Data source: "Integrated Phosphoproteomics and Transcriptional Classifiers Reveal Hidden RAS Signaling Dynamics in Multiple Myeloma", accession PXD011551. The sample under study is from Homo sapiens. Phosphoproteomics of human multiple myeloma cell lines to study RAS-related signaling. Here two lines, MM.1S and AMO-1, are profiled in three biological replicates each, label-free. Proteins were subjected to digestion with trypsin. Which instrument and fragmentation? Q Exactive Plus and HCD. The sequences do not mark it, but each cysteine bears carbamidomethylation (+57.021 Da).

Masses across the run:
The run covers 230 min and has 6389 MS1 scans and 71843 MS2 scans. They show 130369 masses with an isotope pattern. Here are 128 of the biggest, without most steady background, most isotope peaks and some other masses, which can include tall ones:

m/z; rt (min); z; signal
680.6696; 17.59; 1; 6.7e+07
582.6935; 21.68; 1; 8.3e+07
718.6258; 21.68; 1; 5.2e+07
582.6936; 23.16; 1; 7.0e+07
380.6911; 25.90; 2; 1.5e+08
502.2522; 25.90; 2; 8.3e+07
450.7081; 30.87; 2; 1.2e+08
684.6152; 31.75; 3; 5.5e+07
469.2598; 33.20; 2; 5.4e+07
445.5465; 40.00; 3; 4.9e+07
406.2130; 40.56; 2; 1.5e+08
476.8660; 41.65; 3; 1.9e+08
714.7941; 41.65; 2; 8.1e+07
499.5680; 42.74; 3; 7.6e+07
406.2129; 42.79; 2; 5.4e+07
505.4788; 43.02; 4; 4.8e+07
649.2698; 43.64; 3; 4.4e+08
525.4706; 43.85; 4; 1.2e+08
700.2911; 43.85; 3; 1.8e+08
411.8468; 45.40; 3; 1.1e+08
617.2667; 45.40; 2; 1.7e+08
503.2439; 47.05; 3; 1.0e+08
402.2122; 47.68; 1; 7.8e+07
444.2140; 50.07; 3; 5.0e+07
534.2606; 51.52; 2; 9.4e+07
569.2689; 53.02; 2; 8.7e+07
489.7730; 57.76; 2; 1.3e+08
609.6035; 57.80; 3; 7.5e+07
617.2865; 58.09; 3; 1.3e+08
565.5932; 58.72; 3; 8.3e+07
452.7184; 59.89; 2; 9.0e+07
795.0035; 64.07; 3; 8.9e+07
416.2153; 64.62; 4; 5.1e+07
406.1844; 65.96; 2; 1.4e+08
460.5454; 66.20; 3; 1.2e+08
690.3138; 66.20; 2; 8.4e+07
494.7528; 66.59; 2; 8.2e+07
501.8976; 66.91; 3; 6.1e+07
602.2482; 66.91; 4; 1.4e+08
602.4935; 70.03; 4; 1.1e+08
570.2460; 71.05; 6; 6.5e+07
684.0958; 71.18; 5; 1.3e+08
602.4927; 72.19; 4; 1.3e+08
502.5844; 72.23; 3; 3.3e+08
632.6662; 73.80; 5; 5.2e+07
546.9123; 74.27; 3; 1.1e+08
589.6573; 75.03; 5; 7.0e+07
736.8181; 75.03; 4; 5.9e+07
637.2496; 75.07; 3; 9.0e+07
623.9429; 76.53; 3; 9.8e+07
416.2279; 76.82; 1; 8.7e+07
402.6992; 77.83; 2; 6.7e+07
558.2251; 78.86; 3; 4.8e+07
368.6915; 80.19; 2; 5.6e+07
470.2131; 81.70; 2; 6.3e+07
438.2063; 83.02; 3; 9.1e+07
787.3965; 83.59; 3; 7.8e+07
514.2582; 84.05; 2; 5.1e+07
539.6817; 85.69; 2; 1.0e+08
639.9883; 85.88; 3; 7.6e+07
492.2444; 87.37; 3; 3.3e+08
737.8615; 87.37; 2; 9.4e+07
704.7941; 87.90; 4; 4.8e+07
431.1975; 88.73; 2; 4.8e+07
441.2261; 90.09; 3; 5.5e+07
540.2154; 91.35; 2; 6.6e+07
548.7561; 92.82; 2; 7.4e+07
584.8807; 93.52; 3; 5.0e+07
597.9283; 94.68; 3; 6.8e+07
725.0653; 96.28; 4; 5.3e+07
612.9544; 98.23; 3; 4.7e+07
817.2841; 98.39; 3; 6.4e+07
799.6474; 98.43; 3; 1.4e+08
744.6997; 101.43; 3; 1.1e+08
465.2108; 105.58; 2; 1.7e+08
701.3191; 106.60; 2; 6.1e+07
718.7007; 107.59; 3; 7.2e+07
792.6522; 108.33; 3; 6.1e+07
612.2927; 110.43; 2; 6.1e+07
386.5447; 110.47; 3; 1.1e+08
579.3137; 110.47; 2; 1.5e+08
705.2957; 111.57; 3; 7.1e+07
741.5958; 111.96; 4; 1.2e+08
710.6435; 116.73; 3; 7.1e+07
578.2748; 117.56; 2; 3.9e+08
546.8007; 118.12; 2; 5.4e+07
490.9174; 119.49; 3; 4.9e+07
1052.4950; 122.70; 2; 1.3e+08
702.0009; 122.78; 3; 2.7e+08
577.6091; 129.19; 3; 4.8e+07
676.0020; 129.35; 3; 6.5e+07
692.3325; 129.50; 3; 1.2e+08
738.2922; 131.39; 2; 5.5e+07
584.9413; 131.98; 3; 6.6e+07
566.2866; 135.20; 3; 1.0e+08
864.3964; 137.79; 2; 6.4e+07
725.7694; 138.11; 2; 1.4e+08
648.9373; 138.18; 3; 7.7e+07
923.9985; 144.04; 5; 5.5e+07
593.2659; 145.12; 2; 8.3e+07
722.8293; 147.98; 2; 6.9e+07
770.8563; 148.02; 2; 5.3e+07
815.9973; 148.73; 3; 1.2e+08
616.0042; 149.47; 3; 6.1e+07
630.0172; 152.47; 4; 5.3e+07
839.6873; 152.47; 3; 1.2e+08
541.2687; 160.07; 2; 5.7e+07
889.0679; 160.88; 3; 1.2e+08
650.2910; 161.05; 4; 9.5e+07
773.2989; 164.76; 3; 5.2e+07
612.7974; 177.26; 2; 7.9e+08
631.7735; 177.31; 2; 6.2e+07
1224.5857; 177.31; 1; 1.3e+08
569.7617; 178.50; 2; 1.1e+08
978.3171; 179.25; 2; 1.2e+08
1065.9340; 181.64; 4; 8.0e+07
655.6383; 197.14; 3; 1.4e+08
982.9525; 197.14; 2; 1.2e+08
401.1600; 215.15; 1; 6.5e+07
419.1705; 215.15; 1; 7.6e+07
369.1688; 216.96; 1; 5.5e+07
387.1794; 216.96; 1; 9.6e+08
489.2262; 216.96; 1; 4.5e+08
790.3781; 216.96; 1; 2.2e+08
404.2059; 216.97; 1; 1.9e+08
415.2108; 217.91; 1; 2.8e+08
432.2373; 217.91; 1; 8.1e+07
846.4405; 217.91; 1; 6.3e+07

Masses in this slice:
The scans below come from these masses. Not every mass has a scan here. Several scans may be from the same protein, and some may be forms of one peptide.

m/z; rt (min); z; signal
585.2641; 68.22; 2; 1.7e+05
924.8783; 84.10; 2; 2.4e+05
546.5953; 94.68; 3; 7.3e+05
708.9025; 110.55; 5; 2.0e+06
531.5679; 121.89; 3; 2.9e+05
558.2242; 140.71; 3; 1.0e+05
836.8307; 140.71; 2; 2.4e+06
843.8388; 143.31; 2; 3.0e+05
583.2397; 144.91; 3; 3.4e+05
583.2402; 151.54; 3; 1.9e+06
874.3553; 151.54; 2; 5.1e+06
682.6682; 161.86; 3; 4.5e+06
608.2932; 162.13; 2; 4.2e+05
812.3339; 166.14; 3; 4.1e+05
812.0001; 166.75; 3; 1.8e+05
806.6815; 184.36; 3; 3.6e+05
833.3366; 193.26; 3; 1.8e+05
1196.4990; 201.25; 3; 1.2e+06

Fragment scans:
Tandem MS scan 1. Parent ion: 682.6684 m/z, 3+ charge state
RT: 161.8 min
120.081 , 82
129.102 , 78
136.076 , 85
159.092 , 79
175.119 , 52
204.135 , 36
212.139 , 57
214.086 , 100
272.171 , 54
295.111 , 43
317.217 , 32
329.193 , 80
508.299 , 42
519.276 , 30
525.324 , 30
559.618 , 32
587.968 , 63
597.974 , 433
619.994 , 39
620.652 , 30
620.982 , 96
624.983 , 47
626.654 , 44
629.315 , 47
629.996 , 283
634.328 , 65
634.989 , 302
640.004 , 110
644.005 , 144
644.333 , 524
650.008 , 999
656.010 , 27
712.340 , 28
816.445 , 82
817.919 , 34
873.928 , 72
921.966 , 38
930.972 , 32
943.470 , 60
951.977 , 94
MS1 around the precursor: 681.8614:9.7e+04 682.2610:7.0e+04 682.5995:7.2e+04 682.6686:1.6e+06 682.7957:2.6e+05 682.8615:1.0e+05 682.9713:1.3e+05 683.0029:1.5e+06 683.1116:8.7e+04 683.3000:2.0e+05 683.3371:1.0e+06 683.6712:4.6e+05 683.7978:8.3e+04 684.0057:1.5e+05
Top candidate: no reliable match

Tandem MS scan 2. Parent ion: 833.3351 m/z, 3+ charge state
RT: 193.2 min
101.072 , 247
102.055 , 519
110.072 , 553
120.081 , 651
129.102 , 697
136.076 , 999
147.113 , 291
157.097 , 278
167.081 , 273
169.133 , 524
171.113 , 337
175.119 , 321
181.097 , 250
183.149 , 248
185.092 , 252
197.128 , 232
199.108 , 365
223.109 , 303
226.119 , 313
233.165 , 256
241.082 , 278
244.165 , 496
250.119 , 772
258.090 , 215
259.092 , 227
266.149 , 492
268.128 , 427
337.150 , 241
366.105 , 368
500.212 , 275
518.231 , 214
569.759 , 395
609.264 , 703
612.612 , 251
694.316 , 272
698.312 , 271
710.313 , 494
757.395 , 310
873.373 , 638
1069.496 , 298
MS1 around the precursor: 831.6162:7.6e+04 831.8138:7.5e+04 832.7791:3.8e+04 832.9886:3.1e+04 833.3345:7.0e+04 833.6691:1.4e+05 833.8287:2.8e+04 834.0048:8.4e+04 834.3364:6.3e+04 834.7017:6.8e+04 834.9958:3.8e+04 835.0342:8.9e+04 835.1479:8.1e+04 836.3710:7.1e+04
Top candidate: YSPTSPTYS(+79.97)PTS(+79.97)PVYTPTS(+79.97)PK [0.45] or YSPTS(+79.97)PTYS(+79.97)PTSPVYTPTS(+79.97)PK [0.15] or YS(+79.97)PTSPTYS(+79.97)PTSPVYTPTS(+79.97)PK [0.05] or YSPTSPTYSPT(+79.97)S(+79.97)PVYTPTS(+79.97)PK [0.05]
The doubt is over which residue is modified.
From: DNA-directed RNA polymerase II subunit RPB1 (POLR2A, P24928), if the peptide is right
Fragment matches under the best match: {"y1-18": 129.10, "Y immonium": 136.08, "y1": 147.11, "y3-98^2": 157.10, "a2": 223.11, "y2": 244.17, "internal S(+79.97)PT": 366.11, "y10-98^2": 569.76, "y5": 609.26, "y6": 710.31, "y7": 873.37, "y9": 1069.50}

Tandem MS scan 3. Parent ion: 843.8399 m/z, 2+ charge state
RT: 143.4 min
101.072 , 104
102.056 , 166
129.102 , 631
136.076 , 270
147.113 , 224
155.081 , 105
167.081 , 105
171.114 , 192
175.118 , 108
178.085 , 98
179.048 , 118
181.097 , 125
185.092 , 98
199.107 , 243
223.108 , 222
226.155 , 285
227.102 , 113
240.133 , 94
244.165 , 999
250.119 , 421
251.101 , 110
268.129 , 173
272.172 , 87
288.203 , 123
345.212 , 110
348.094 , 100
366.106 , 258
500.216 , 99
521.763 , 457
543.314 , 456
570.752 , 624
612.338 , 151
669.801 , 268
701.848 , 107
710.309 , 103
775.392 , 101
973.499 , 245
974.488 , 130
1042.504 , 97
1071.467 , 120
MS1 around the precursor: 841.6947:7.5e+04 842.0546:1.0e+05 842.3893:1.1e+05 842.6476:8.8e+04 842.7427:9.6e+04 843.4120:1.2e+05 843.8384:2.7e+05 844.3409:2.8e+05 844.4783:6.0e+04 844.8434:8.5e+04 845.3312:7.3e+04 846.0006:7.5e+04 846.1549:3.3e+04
Top candidate: YSPTS(+79.97)PTYS(+79.97)PTTPK [0.90] or YSPT(+79.97)SPTYS(+79.97)PTTPK [0.10]
The doubt is over which residue is modified.
From: DNA-directed RNA polymerase II subunit RPB1 (POLR2A, P24928)
Fragment matches under the best match: {"y1-18": 129.10, "Y immonium": 136.08, "y1": 147.11, "internal SP-18": 167.08, "internal PT-28": 171.11, "internal PT-18": 181.10, "internal SP": 185.09, "internal PT": 199.11, "a2": 223.11, "y2-18": 226.16, "y2": 244.17, "b2": 251.10, "y3": 345.21, "internal PTS(+79.97)-18": 348.09, "internal PTS(+79.97)": 366.11, "y5": 543.31, "y10-98^2": 570.75, "y6-98": 612.34, "y12-98^2": 669.80, "y6": 710.31, "y7-98": 775.39, "y9-98": 973.50, "y9": 1071.47}

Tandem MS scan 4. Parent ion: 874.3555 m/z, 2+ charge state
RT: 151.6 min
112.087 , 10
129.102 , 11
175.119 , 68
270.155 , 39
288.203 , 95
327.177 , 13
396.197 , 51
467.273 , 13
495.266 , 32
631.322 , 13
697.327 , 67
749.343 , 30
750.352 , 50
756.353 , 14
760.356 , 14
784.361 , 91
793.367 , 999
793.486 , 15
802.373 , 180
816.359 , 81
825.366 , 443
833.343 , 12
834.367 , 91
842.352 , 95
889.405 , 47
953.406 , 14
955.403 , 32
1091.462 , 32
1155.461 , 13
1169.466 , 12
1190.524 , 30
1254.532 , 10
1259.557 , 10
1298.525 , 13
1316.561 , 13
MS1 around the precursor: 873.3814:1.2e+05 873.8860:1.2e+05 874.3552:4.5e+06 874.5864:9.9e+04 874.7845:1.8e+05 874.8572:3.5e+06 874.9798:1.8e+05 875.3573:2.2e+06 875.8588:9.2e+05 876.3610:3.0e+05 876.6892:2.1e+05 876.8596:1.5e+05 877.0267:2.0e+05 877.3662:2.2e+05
Top candidate: (+42.01)-ARGS(+79.97)VSDEEM(+15.99)MELR [0.55] or (+42.01)-ARGS(+79.97)VSDEEMM(+15.99)ELR [0.45]
The doubt is over which residue is modified.
From: Plastin-2 (LCP1, P13796)
Fragment matches under the best match: {"R-17 immonium": 112.09, "y1": 175.12, "b2": 270.16, "y2": 288.20, "b3": 327.18, "b4-98": 396.20, "b5-98": 495.27, "y5-64": 631.32, "b7-98": 697.33, "p-98^2": 825.37, "p-64^2": 842.35, "y7-64": 889.41, "y7": 953.41, "b9-98": 955.40, "y9-64": 1091.46, "y9": 1155.46, "y10": 1254.53}

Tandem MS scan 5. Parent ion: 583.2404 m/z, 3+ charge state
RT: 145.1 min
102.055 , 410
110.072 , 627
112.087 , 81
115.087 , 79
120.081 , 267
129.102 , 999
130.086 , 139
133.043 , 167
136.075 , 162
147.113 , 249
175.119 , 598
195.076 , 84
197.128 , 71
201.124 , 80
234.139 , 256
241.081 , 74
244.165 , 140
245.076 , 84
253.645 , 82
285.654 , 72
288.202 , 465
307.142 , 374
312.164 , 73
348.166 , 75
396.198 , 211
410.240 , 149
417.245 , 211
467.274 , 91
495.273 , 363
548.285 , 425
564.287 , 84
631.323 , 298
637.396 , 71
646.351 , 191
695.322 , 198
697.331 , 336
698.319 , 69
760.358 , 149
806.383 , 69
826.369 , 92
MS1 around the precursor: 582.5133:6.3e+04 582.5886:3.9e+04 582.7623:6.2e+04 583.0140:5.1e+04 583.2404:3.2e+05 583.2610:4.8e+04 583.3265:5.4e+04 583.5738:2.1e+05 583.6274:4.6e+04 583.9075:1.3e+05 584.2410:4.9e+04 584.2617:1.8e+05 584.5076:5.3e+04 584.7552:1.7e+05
Top candidate: (+42.01)-ARGS(+79.97)VSDEEM(+15.99)MELR [0.85] or (+42.01)-ARGSVS(+79.97)DEEM(+15.99)MELR [0.10]
The doubt is over which residue is modified.
From: Plastin-2 (LCP1, P13796)
Fragment matches under the best match: {"E immonium": 102.06, "R-17 immonium": 112.09, "y1": 175.12, "y2": 288.20, "y5^2": 348.17, "b4-98": 396.20, "y3": 417.25, "y4": 548.29, "y5-64": 631.32, "y5": 695.32, "b7-98": 697.33, "b8-98": 826.37}

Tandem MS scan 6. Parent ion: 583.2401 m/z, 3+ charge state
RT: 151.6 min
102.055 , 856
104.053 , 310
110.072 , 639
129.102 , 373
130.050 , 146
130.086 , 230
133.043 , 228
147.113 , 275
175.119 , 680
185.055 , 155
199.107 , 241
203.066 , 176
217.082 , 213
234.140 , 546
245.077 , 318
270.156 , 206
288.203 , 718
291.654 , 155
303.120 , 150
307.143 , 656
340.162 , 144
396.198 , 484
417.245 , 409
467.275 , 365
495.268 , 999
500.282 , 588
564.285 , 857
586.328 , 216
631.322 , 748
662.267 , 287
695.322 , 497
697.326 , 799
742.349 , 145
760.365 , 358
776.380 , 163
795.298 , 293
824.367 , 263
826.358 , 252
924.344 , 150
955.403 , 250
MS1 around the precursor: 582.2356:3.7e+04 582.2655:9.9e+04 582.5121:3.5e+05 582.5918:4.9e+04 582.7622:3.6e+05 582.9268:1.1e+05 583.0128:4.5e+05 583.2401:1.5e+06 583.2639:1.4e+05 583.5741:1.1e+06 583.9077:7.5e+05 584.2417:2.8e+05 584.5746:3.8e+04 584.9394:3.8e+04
The same precursor as scan 5, but 6 min later. A modification may sit on another residue here, which would move the fragments between the two sites. Recurring here: that scan's y1, y2, y3 and y5.
Top candidate: (+42.01)-ARGS(+79.97)VSDEEMM(+15.99)ELR [0.90] or (+42.01)-ARGS(+79.97)VSDEEM(+15.99)MELR [0.05]
The doubt is over which residue is modified.
From: Plastin-2 (LCP1, P13796)
Fragment matches under the best match: {"E immonium": 102.06, "M immonium": 104.05, "y1": 175.12, "internal SD-18": 185.06, "internal SD": 203.07, "internal DE-28": 217.08, "internal DE": 245.08, "b2": 270.16, "y2": 288.20, "b6-98^2": 291.65, "b4-98": 396.20, "y3": 417.25, "b5-98": 495.27, "y4-64": 500.28, "y4": 564.29, "y5-64": 631.32, "b6-18": 662.27, "y5": 695.32, "b7-98": 697.33, "y6-64": 760.37, "b7": 795.30, "y6": 824.37, "b8": 924.34, "b9-98": 955.40}

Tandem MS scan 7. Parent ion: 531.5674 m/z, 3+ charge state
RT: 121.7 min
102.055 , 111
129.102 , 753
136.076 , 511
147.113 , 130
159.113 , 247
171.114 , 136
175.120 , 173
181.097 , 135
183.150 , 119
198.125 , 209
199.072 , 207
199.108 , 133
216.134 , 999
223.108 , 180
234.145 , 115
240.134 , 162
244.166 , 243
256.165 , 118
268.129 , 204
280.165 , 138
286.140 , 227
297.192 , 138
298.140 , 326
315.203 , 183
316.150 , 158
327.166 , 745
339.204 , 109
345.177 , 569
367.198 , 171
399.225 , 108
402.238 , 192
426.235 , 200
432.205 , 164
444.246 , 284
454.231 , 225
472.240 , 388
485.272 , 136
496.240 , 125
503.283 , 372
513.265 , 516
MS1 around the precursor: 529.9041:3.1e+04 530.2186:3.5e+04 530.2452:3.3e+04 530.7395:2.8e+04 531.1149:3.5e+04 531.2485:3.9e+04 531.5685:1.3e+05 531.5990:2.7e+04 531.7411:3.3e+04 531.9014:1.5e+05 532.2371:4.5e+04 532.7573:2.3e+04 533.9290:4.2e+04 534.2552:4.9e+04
Top candidate: YSPTSPTYS(+79.97)PTSPK [0.25] or YSPTSPTY(+79.97)SPTSPK [0.10] or YSPTS(+79.97)PTYSPTSPK [0.10] or YSPTSPTYSPTS(+79.97)PK [0.05]
The doubt is over which residue is modified.
From: DNA-directed RNA polymerase II subunit RPB1 (POLR2A, P24928), if the peptide is right
Fragment matches under the best match: {"y1-18": 129.10, "Y immonium": 136.08, "y1": 147.11, "a2": 223.11, "y2": 244.17}

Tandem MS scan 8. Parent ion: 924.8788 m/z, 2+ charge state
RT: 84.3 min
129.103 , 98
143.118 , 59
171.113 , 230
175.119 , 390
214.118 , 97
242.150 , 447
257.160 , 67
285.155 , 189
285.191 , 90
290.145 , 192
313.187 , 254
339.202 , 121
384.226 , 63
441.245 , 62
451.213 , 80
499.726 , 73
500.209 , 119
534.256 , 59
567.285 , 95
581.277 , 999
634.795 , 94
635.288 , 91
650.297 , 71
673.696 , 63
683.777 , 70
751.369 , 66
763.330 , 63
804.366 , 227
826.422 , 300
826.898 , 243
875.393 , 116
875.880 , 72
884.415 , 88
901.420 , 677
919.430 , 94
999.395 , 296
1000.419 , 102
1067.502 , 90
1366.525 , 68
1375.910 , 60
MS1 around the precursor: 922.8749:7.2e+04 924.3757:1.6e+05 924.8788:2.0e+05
Top candidate: no peptide assigned

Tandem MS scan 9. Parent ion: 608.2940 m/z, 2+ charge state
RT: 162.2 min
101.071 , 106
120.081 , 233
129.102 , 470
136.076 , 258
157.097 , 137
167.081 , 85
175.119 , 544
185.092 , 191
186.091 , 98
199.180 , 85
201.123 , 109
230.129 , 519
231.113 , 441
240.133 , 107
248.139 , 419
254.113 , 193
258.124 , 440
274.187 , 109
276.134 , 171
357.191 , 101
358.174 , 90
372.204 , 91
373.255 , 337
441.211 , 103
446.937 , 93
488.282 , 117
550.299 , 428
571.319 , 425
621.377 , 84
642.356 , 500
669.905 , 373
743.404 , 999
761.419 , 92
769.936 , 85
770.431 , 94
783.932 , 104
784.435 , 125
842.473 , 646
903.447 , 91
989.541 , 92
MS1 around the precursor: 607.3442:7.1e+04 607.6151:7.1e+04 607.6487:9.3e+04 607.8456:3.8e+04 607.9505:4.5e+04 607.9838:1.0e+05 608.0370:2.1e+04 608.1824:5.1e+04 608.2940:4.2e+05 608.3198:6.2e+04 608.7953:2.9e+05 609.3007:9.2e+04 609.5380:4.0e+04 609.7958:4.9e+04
Top candidate: QFVTAT(+79.97)DVVR [0.99]
From: Plastin-2 (LCP1, P13796)
Fragment matches: {"a1": 101.07, "F immonium": 120.08, "y1": 175.12, "internal VT": 201.12, "a2": 248.14, "b2-18": 258.12, "y2": 274.19, "b2": 276.13, "b3-18": 357.19, "b3-17": 358.17, "y7-98^2": 372.20, "y3": 373.26, "y4": 488.28, "y5-98": 571.32, "y6-98": 642.36, "y7-98": 743.40, "y8-98": 842.47, "y9-98": 989.54}

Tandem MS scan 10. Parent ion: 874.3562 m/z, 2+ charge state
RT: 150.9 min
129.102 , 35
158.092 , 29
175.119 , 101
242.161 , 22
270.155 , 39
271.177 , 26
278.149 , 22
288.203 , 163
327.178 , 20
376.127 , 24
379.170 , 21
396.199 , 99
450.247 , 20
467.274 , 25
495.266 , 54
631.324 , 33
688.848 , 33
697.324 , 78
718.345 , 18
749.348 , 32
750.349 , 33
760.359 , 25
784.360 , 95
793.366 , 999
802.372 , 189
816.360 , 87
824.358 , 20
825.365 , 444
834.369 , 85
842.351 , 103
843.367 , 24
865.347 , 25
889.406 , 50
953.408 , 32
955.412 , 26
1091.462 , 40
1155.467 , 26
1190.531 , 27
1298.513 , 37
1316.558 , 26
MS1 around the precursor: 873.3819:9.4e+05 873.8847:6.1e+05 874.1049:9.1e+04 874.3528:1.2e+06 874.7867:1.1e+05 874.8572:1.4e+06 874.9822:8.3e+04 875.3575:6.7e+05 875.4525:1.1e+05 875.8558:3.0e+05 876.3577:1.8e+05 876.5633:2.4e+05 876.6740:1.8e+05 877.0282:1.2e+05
Same neutral mass as scan 6, at another charge. A modification may sit on another residue here, which would move the fragments between the two sites. Recurring here: scan 6's b2, y1, y2 and y6.
Top candidate: (+42.01)-ARGS(+79.97)VSDEEM(+15.99)MELR [0.60] or (+42.01)-ARGS(+79.97)VSDEEMM(+15.99)ELR [0.35]
The doubt is over which residue is modified.
From: Plastin-2 (LCP1, P13796)
Fragment matches under the best match: {"y1-17": 158.09, "y1": 175.12, "a2": 242.16, "b2": 270.16, "y2-17": 271.18, "y2": 288.20, "b3": 327.18, "b4-98": 396.20, "b5-98": 495.27, "y5-64": 631.32, "b7-98": 697.32, "y6": 824.36, "p-98^2": 825.37, "p-64^2": 842.35, "p-18^2": 865.35, "y7-64": 889.41, "y7": 953.41, "b9-98": 955.41, "y9-64": 1091.46, "y9": 1155.47, "y10-64": 1190.53}

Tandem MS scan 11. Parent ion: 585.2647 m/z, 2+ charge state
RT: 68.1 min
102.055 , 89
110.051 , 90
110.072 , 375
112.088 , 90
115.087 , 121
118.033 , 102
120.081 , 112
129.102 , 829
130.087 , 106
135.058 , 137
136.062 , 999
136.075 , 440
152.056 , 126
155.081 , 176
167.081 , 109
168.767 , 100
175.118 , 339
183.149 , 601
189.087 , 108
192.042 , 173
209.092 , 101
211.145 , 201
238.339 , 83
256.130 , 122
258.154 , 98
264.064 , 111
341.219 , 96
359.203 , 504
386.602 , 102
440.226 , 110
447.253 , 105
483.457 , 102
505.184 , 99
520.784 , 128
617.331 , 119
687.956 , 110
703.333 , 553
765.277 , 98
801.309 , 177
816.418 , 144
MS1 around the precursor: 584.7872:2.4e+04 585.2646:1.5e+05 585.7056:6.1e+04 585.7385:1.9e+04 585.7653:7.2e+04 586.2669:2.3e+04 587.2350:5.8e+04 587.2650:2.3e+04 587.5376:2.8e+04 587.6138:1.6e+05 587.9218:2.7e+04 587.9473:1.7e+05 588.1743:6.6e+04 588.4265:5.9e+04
Top candidate: TGPLSTSS(+79.97)PSR [0.45] or TGPLSTS(+79.97)SPSR [0.15] or TGPLS(+79.97)TSSPSR [0.15] or TGPLST(+79.97)SSPSR [0.15]
The doubt is over which residue is modified.
From: Structure-specific endonuclease subunit SLX4 (SLX4, Q8IY92)
Fragment matches under the best match: {"R-17 immonium": 112.09, "y1": 175.12, "b3": 256.13, "y3": 359.20, "y7-98": 703.33, "y7": 801.31, "y8-98": 816.42}

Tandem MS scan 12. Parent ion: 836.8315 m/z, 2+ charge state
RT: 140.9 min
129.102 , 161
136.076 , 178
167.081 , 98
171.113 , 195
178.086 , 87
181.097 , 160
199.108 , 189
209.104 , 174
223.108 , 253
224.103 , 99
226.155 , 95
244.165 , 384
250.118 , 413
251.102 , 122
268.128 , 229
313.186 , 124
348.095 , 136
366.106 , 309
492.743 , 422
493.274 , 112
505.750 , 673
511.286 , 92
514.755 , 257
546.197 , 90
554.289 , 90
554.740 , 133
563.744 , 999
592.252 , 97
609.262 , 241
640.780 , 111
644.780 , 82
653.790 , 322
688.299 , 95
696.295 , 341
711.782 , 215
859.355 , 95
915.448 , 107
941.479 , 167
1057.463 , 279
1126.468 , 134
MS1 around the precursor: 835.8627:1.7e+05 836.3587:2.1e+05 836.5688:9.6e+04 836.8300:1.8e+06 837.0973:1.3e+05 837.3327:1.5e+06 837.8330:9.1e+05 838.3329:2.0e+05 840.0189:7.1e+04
Top candidate: YSPTS(+79.97)PTYSPTS(+79.97)PK [0.95]
From: DNA-directed RNA polymerase II subunit RPB1 (POLR2A, P24928)
Fragment matches: {"y1-18": 129.10, "Y immonium": 136.08, "internal PT-28": 171.11, "internal PT-18": 181.10, "internal PT": 199.11, "a2": 223.11, "y2-18": 226.16, "y2": 244.17, "b2": 251.10, "y3-98": 313.19, "internal PTS(+79.97)-18": 348.10, "internal PTS(+79.97)": 366.11, "y5-98": 511.29, "y10-98^2": 563.74, "y5": 609.26, "y6": 696.30, "y12^2": 711.78, "y7": 859.36, "y9": 1057.46}

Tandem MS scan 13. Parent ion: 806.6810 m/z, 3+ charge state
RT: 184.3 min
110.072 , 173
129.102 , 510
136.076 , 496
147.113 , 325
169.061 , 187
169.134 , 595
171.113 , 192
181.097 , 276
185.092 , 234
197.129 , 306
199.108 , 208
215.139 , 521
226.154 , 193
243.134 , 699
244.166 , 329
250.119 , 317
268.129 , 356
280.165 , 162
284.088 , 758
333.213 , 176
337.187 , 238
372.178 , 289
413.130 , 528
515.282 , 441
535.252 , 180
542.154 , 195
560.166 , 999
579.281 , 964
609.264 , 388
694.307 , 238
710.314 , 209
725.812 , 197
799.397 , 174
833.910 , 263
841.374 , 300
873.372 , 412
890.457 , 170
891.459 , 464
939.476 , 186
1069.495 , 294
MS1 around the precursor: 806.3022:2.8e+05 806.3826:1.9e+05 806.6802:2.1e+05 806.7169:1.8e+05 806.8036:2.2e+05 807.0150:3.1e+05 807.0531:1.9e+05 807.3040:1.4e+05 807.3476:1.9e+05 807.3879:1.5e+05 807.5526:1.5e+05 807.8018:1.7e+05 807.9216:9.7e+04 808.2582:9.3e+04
Top candidate: YSPTSPTYS(+79.97)PTSPVYTPTS(+79.97)PK [0.25] or YSPTSPTYSPTS(+79.97)PVYTPTS(+79.97)PK [0.25] or YSPTS(+79.97)PTYSPTSPVYTPTS(+79.97)PK [0.10] or YS(+79.97)PTSPTYSPTSPVYTPTS(+79.97)PK [0.05]
The doubt is over which residue is modified.
From: DNA-directed RNA polymerase II subunit RPB1 (POLR2A, P24928), if the peptide is right
Fragment matches under the best match: {"y1-18": 129.10, "Y immonium": 136.08, "y1": 147.11, "y2-18": 226.15, "y2": 244.17, "y9^2": 535.25, "y5": 609.26, "y6": 710.31, "y7": 873.37, "y9": 1069.50}

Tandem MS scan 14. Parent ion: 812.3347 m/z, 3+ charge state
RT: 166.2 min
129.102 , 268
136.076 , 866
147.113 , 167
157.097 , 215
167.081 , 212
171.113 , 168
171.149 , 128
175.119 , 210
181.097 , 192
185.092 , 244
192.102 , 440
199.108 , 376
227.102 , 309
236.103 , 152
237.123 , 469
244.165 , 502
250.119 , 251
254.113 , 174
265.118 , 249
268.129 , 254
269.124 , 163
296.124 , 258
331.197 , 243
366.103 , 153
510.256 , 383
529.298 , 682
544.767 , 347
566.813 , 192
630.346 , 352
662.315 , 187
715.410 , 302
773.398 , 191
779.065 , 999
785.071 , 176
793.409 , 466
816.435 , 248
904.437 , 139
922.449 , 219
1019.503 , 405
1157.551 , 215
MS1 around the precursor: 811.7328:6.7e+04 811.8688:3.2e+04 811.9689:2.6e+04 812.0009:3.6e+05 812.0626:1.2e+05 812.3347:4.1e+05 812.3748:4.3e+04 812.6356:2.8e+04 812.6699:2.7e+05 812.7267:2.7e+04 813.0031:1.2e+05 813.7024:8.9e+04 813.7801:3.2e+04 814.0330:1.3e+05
Top candidate: YTPTSPSYS(+79.97)PSS(+79.97)PEYTPTSPK via the M+1 peak [0.40] or YTPTS(+79.97)PSYSPSS(+79.97)PEYTPTSPK via the M+1 peak [0.20] or YTPTSPS(+79.97)YSPSS(+79.97)PEYTPTSPK via the M+1 peak [0.10] or YTPTS(+79.97)PSYS(+79.97)PSSPEYTPTSPK via the M+1 peak [0.10]
The doubt is over which residue is modified.
From: DNA-directed RNA polymerase II subunit RPB1 (POLR2A, P24928), if the peptide is right
Fragment matches under the best match: {"y1-18": 129.10, "Y immonium": 136.08, "y1": 147.11, "y3-18^2": 157.10, "internal SP-18": 167.08, "internal TP-28": 171.11, "internal TP-18": 181.10, "internal SP": 185.09, "internal TP": 199.11, "internal PE": 227.10, "a2": 237.12, "y2": 244.17, "b2": 265.12, "y3": 331.20, "y9^2": 510.26, "y5": 529.30, "y10-98^2": 544.77, "y6": 630.35, "y7": 793.41, "y8-18": 904.44, "y8": 922.45, "y9": 1019.50}

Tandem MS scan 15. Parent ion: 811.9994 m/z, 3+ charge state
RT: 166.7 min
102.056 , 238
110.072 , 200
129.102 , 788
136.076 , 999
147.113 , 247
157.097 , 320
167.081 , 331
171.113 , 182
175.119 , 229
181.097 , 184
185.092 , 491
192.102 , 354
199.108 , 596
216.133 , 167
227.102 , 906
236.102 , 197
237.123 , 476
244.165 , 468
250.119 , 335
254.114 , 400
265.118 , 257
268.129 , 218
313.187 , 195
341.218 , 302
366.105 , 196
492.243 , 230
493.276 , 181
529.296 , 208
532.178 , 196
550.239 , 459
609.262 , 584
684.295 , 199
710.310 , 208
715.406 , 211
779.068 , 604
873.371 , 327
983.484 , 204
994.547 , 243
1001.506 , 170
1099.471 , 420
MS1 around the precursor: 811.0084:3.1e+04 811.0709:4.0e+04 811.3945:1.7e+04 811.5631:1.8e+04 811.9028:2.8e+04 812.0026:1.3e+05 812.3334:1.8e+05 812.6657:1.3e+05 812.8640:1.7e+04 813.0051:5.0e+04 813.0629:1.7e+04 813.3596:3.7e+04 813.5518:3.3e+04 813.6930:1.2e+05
Top candidate: YTPTSPSYS(+79.97)PSSPEYTPTS(+79.97)PK [0.40] or YTPTS(+79.97)PSYSPSSPEYTPTS(+79.97)PK [0.20] or YTPTSPSYSPSS(+79.97)PEYTPTS(+79.97)PK [0.10] or YTPTSPS(+79.97)YSPSSPEYTPTS(+79.97)PK [0.10]
The doubt is over which residue is modified.
From: DNA-directed RNA polymerase II subunit RPB1 (POLR2A, P24928), if the peptide is right
Fragment matches under the best match: {"E immonium": 102.06, "y1-18": 129.10, "Y immonium": 136.08, "y1": 147.11, "y3-98^2": 157.10, "a2": 237.12, "y2": 244.17, "b2": 265.12, "y3-98": 313.19, "internal PTS(+79.97)": 366.11, "y9^2": 550.24, "y5": 609.26, "y6": 710.31, "y7": 873.37, "y9": 1099.47}

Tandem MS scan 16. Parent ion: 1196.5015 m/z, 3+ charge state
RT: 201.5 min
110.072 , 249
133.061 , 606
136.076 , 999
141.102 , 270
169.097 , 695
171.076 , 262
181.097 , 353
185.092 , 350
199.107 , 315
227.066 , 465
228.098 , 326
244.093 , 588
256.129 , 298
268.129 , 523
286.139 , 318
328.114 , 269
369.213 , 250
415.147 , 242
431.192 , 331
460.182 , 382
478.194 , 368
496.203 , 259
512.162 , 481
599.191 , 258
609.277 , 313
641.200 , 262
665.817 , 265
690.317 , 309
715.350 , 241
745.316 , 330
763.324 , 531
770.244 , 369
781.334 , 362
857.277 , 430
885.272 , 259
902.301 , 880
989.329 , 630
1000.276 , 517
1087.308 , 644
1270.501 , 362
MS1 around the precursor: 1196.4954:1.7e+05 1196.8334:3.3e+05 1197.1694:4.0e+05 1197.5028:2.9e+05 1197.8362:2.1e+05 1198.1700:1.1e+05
Top candidate: GSTYSPTSPGYSPTSPTYSLTSPAISPDDS(+79.97)DEEN [0.60]
From: DNA-directed RNA polymerase II subunit RPB1 (POLR2A, P24928), if the peptide is right
Fragment matches: {"y1": 133.06, "Y immonium": 136.08, "internal PA-28": 141.10, "internal PA": 169.10, "internal PT-18": 181.10, "internal SP": 185.09, "internal PT": 199.11, "b3-18": 228.10, "y2-18": 244.09, "internal SPA": 256.13, "internal SPT-18": 268.13, "internal SPT": 286.14, "internal PDD": 328.11, "internal SPAI": 369.21, "internal SPDD": 415.15, "b5-18": 478.19, "b5": 496.20, "b8-18": 763.32, "b8": 781.33, "y8-98": 902.30, "y9-98": 989.33, "y8": 1000.28, "y9": 1087.31, "y12-98": 1270.50}

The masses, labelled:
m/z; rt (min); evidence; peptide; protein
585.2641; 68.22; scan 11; TGPLSTSS(+79.97)PSR (site uncertain); SLX4
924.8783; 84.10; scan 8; no label; -
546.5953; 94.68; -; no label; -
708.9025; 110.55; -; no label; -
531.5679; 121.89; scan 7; YSPTSPTYS(+79.97)PTSPK (only a guess); POLR2A, if the peptide is right
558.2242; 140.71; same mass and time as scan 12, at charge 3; YSPTS(+79.97)PTYSPTS(+79.97)PK; POLR2A
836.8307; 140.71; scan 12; YSPTS(+79.97)PTYSPTS(+79.97)PK; POLR2A
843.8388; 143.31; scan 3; YSPTS(+79.97)PTYS(+79.97)PTTPK (site uncertain); POLR2A
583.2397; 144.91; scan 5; (+42.01)-ARGS(+79.97)VSDEEM(+15.99)MELR (site uncertain); LCP1
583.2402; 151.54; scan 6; (+42.01)-ARGS(+79.97)VSDEEMM(+15.99)ELR (site uncertain); LCP1
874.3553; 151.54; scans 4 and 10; (+42.01)-ARGS(+79.97)VSDEEM(+15.99)MELR (site uncertain); LCP1
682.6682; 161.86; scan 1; no label; -
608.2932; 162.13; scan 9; QFVTAT(+79.97)DVVR; LCP1
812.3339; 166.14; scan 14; YTPTSPSYS(+79.97)PSS(+79.97)PEYTPTSPK via the M+1 peak (only a guess); POLR2A, if the peptide is right
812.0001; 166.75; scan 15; YTPTSPSYS(+79.97)PSSPEYTPTS(+79.97)PK (only a guess); POLR2A, if the peptide is right
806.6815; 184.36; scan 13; YSPTSPTYS(+79.97)PTSPVYTPTS(+79.97)PK (only a guess); POLR2A, if the peptide is right
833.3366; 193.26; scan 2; YSPTSPTYS(+79.97)PTS(+79.97)PVYTPTS(+79.97)PK (only a guess); POLR2A, if the peptide is right
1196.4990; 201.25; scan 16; GSTYSPTSPGYSPTSPTYSLTSPAISPDDS(+79.97)DEEN (uncertain); POLR2A, if the peptide is right

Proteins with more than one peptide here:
- Scans 3 and 12: 2 peptides of DNA-directed RNA polymerase II subunit RPB1 (POLR2A, P24928). These scans cover residues 1874-1887 and 1909-1922 of its 1970 residues. Scans 2, 7, 13, 14, 15 and 16 may belong here too.
- Scans 4, 5, 6, 9 and 10: 2 peptides of Plastin-2 (LCP1, P13796). These scans cover residues 2-15 and 348-357 of its 627 residues.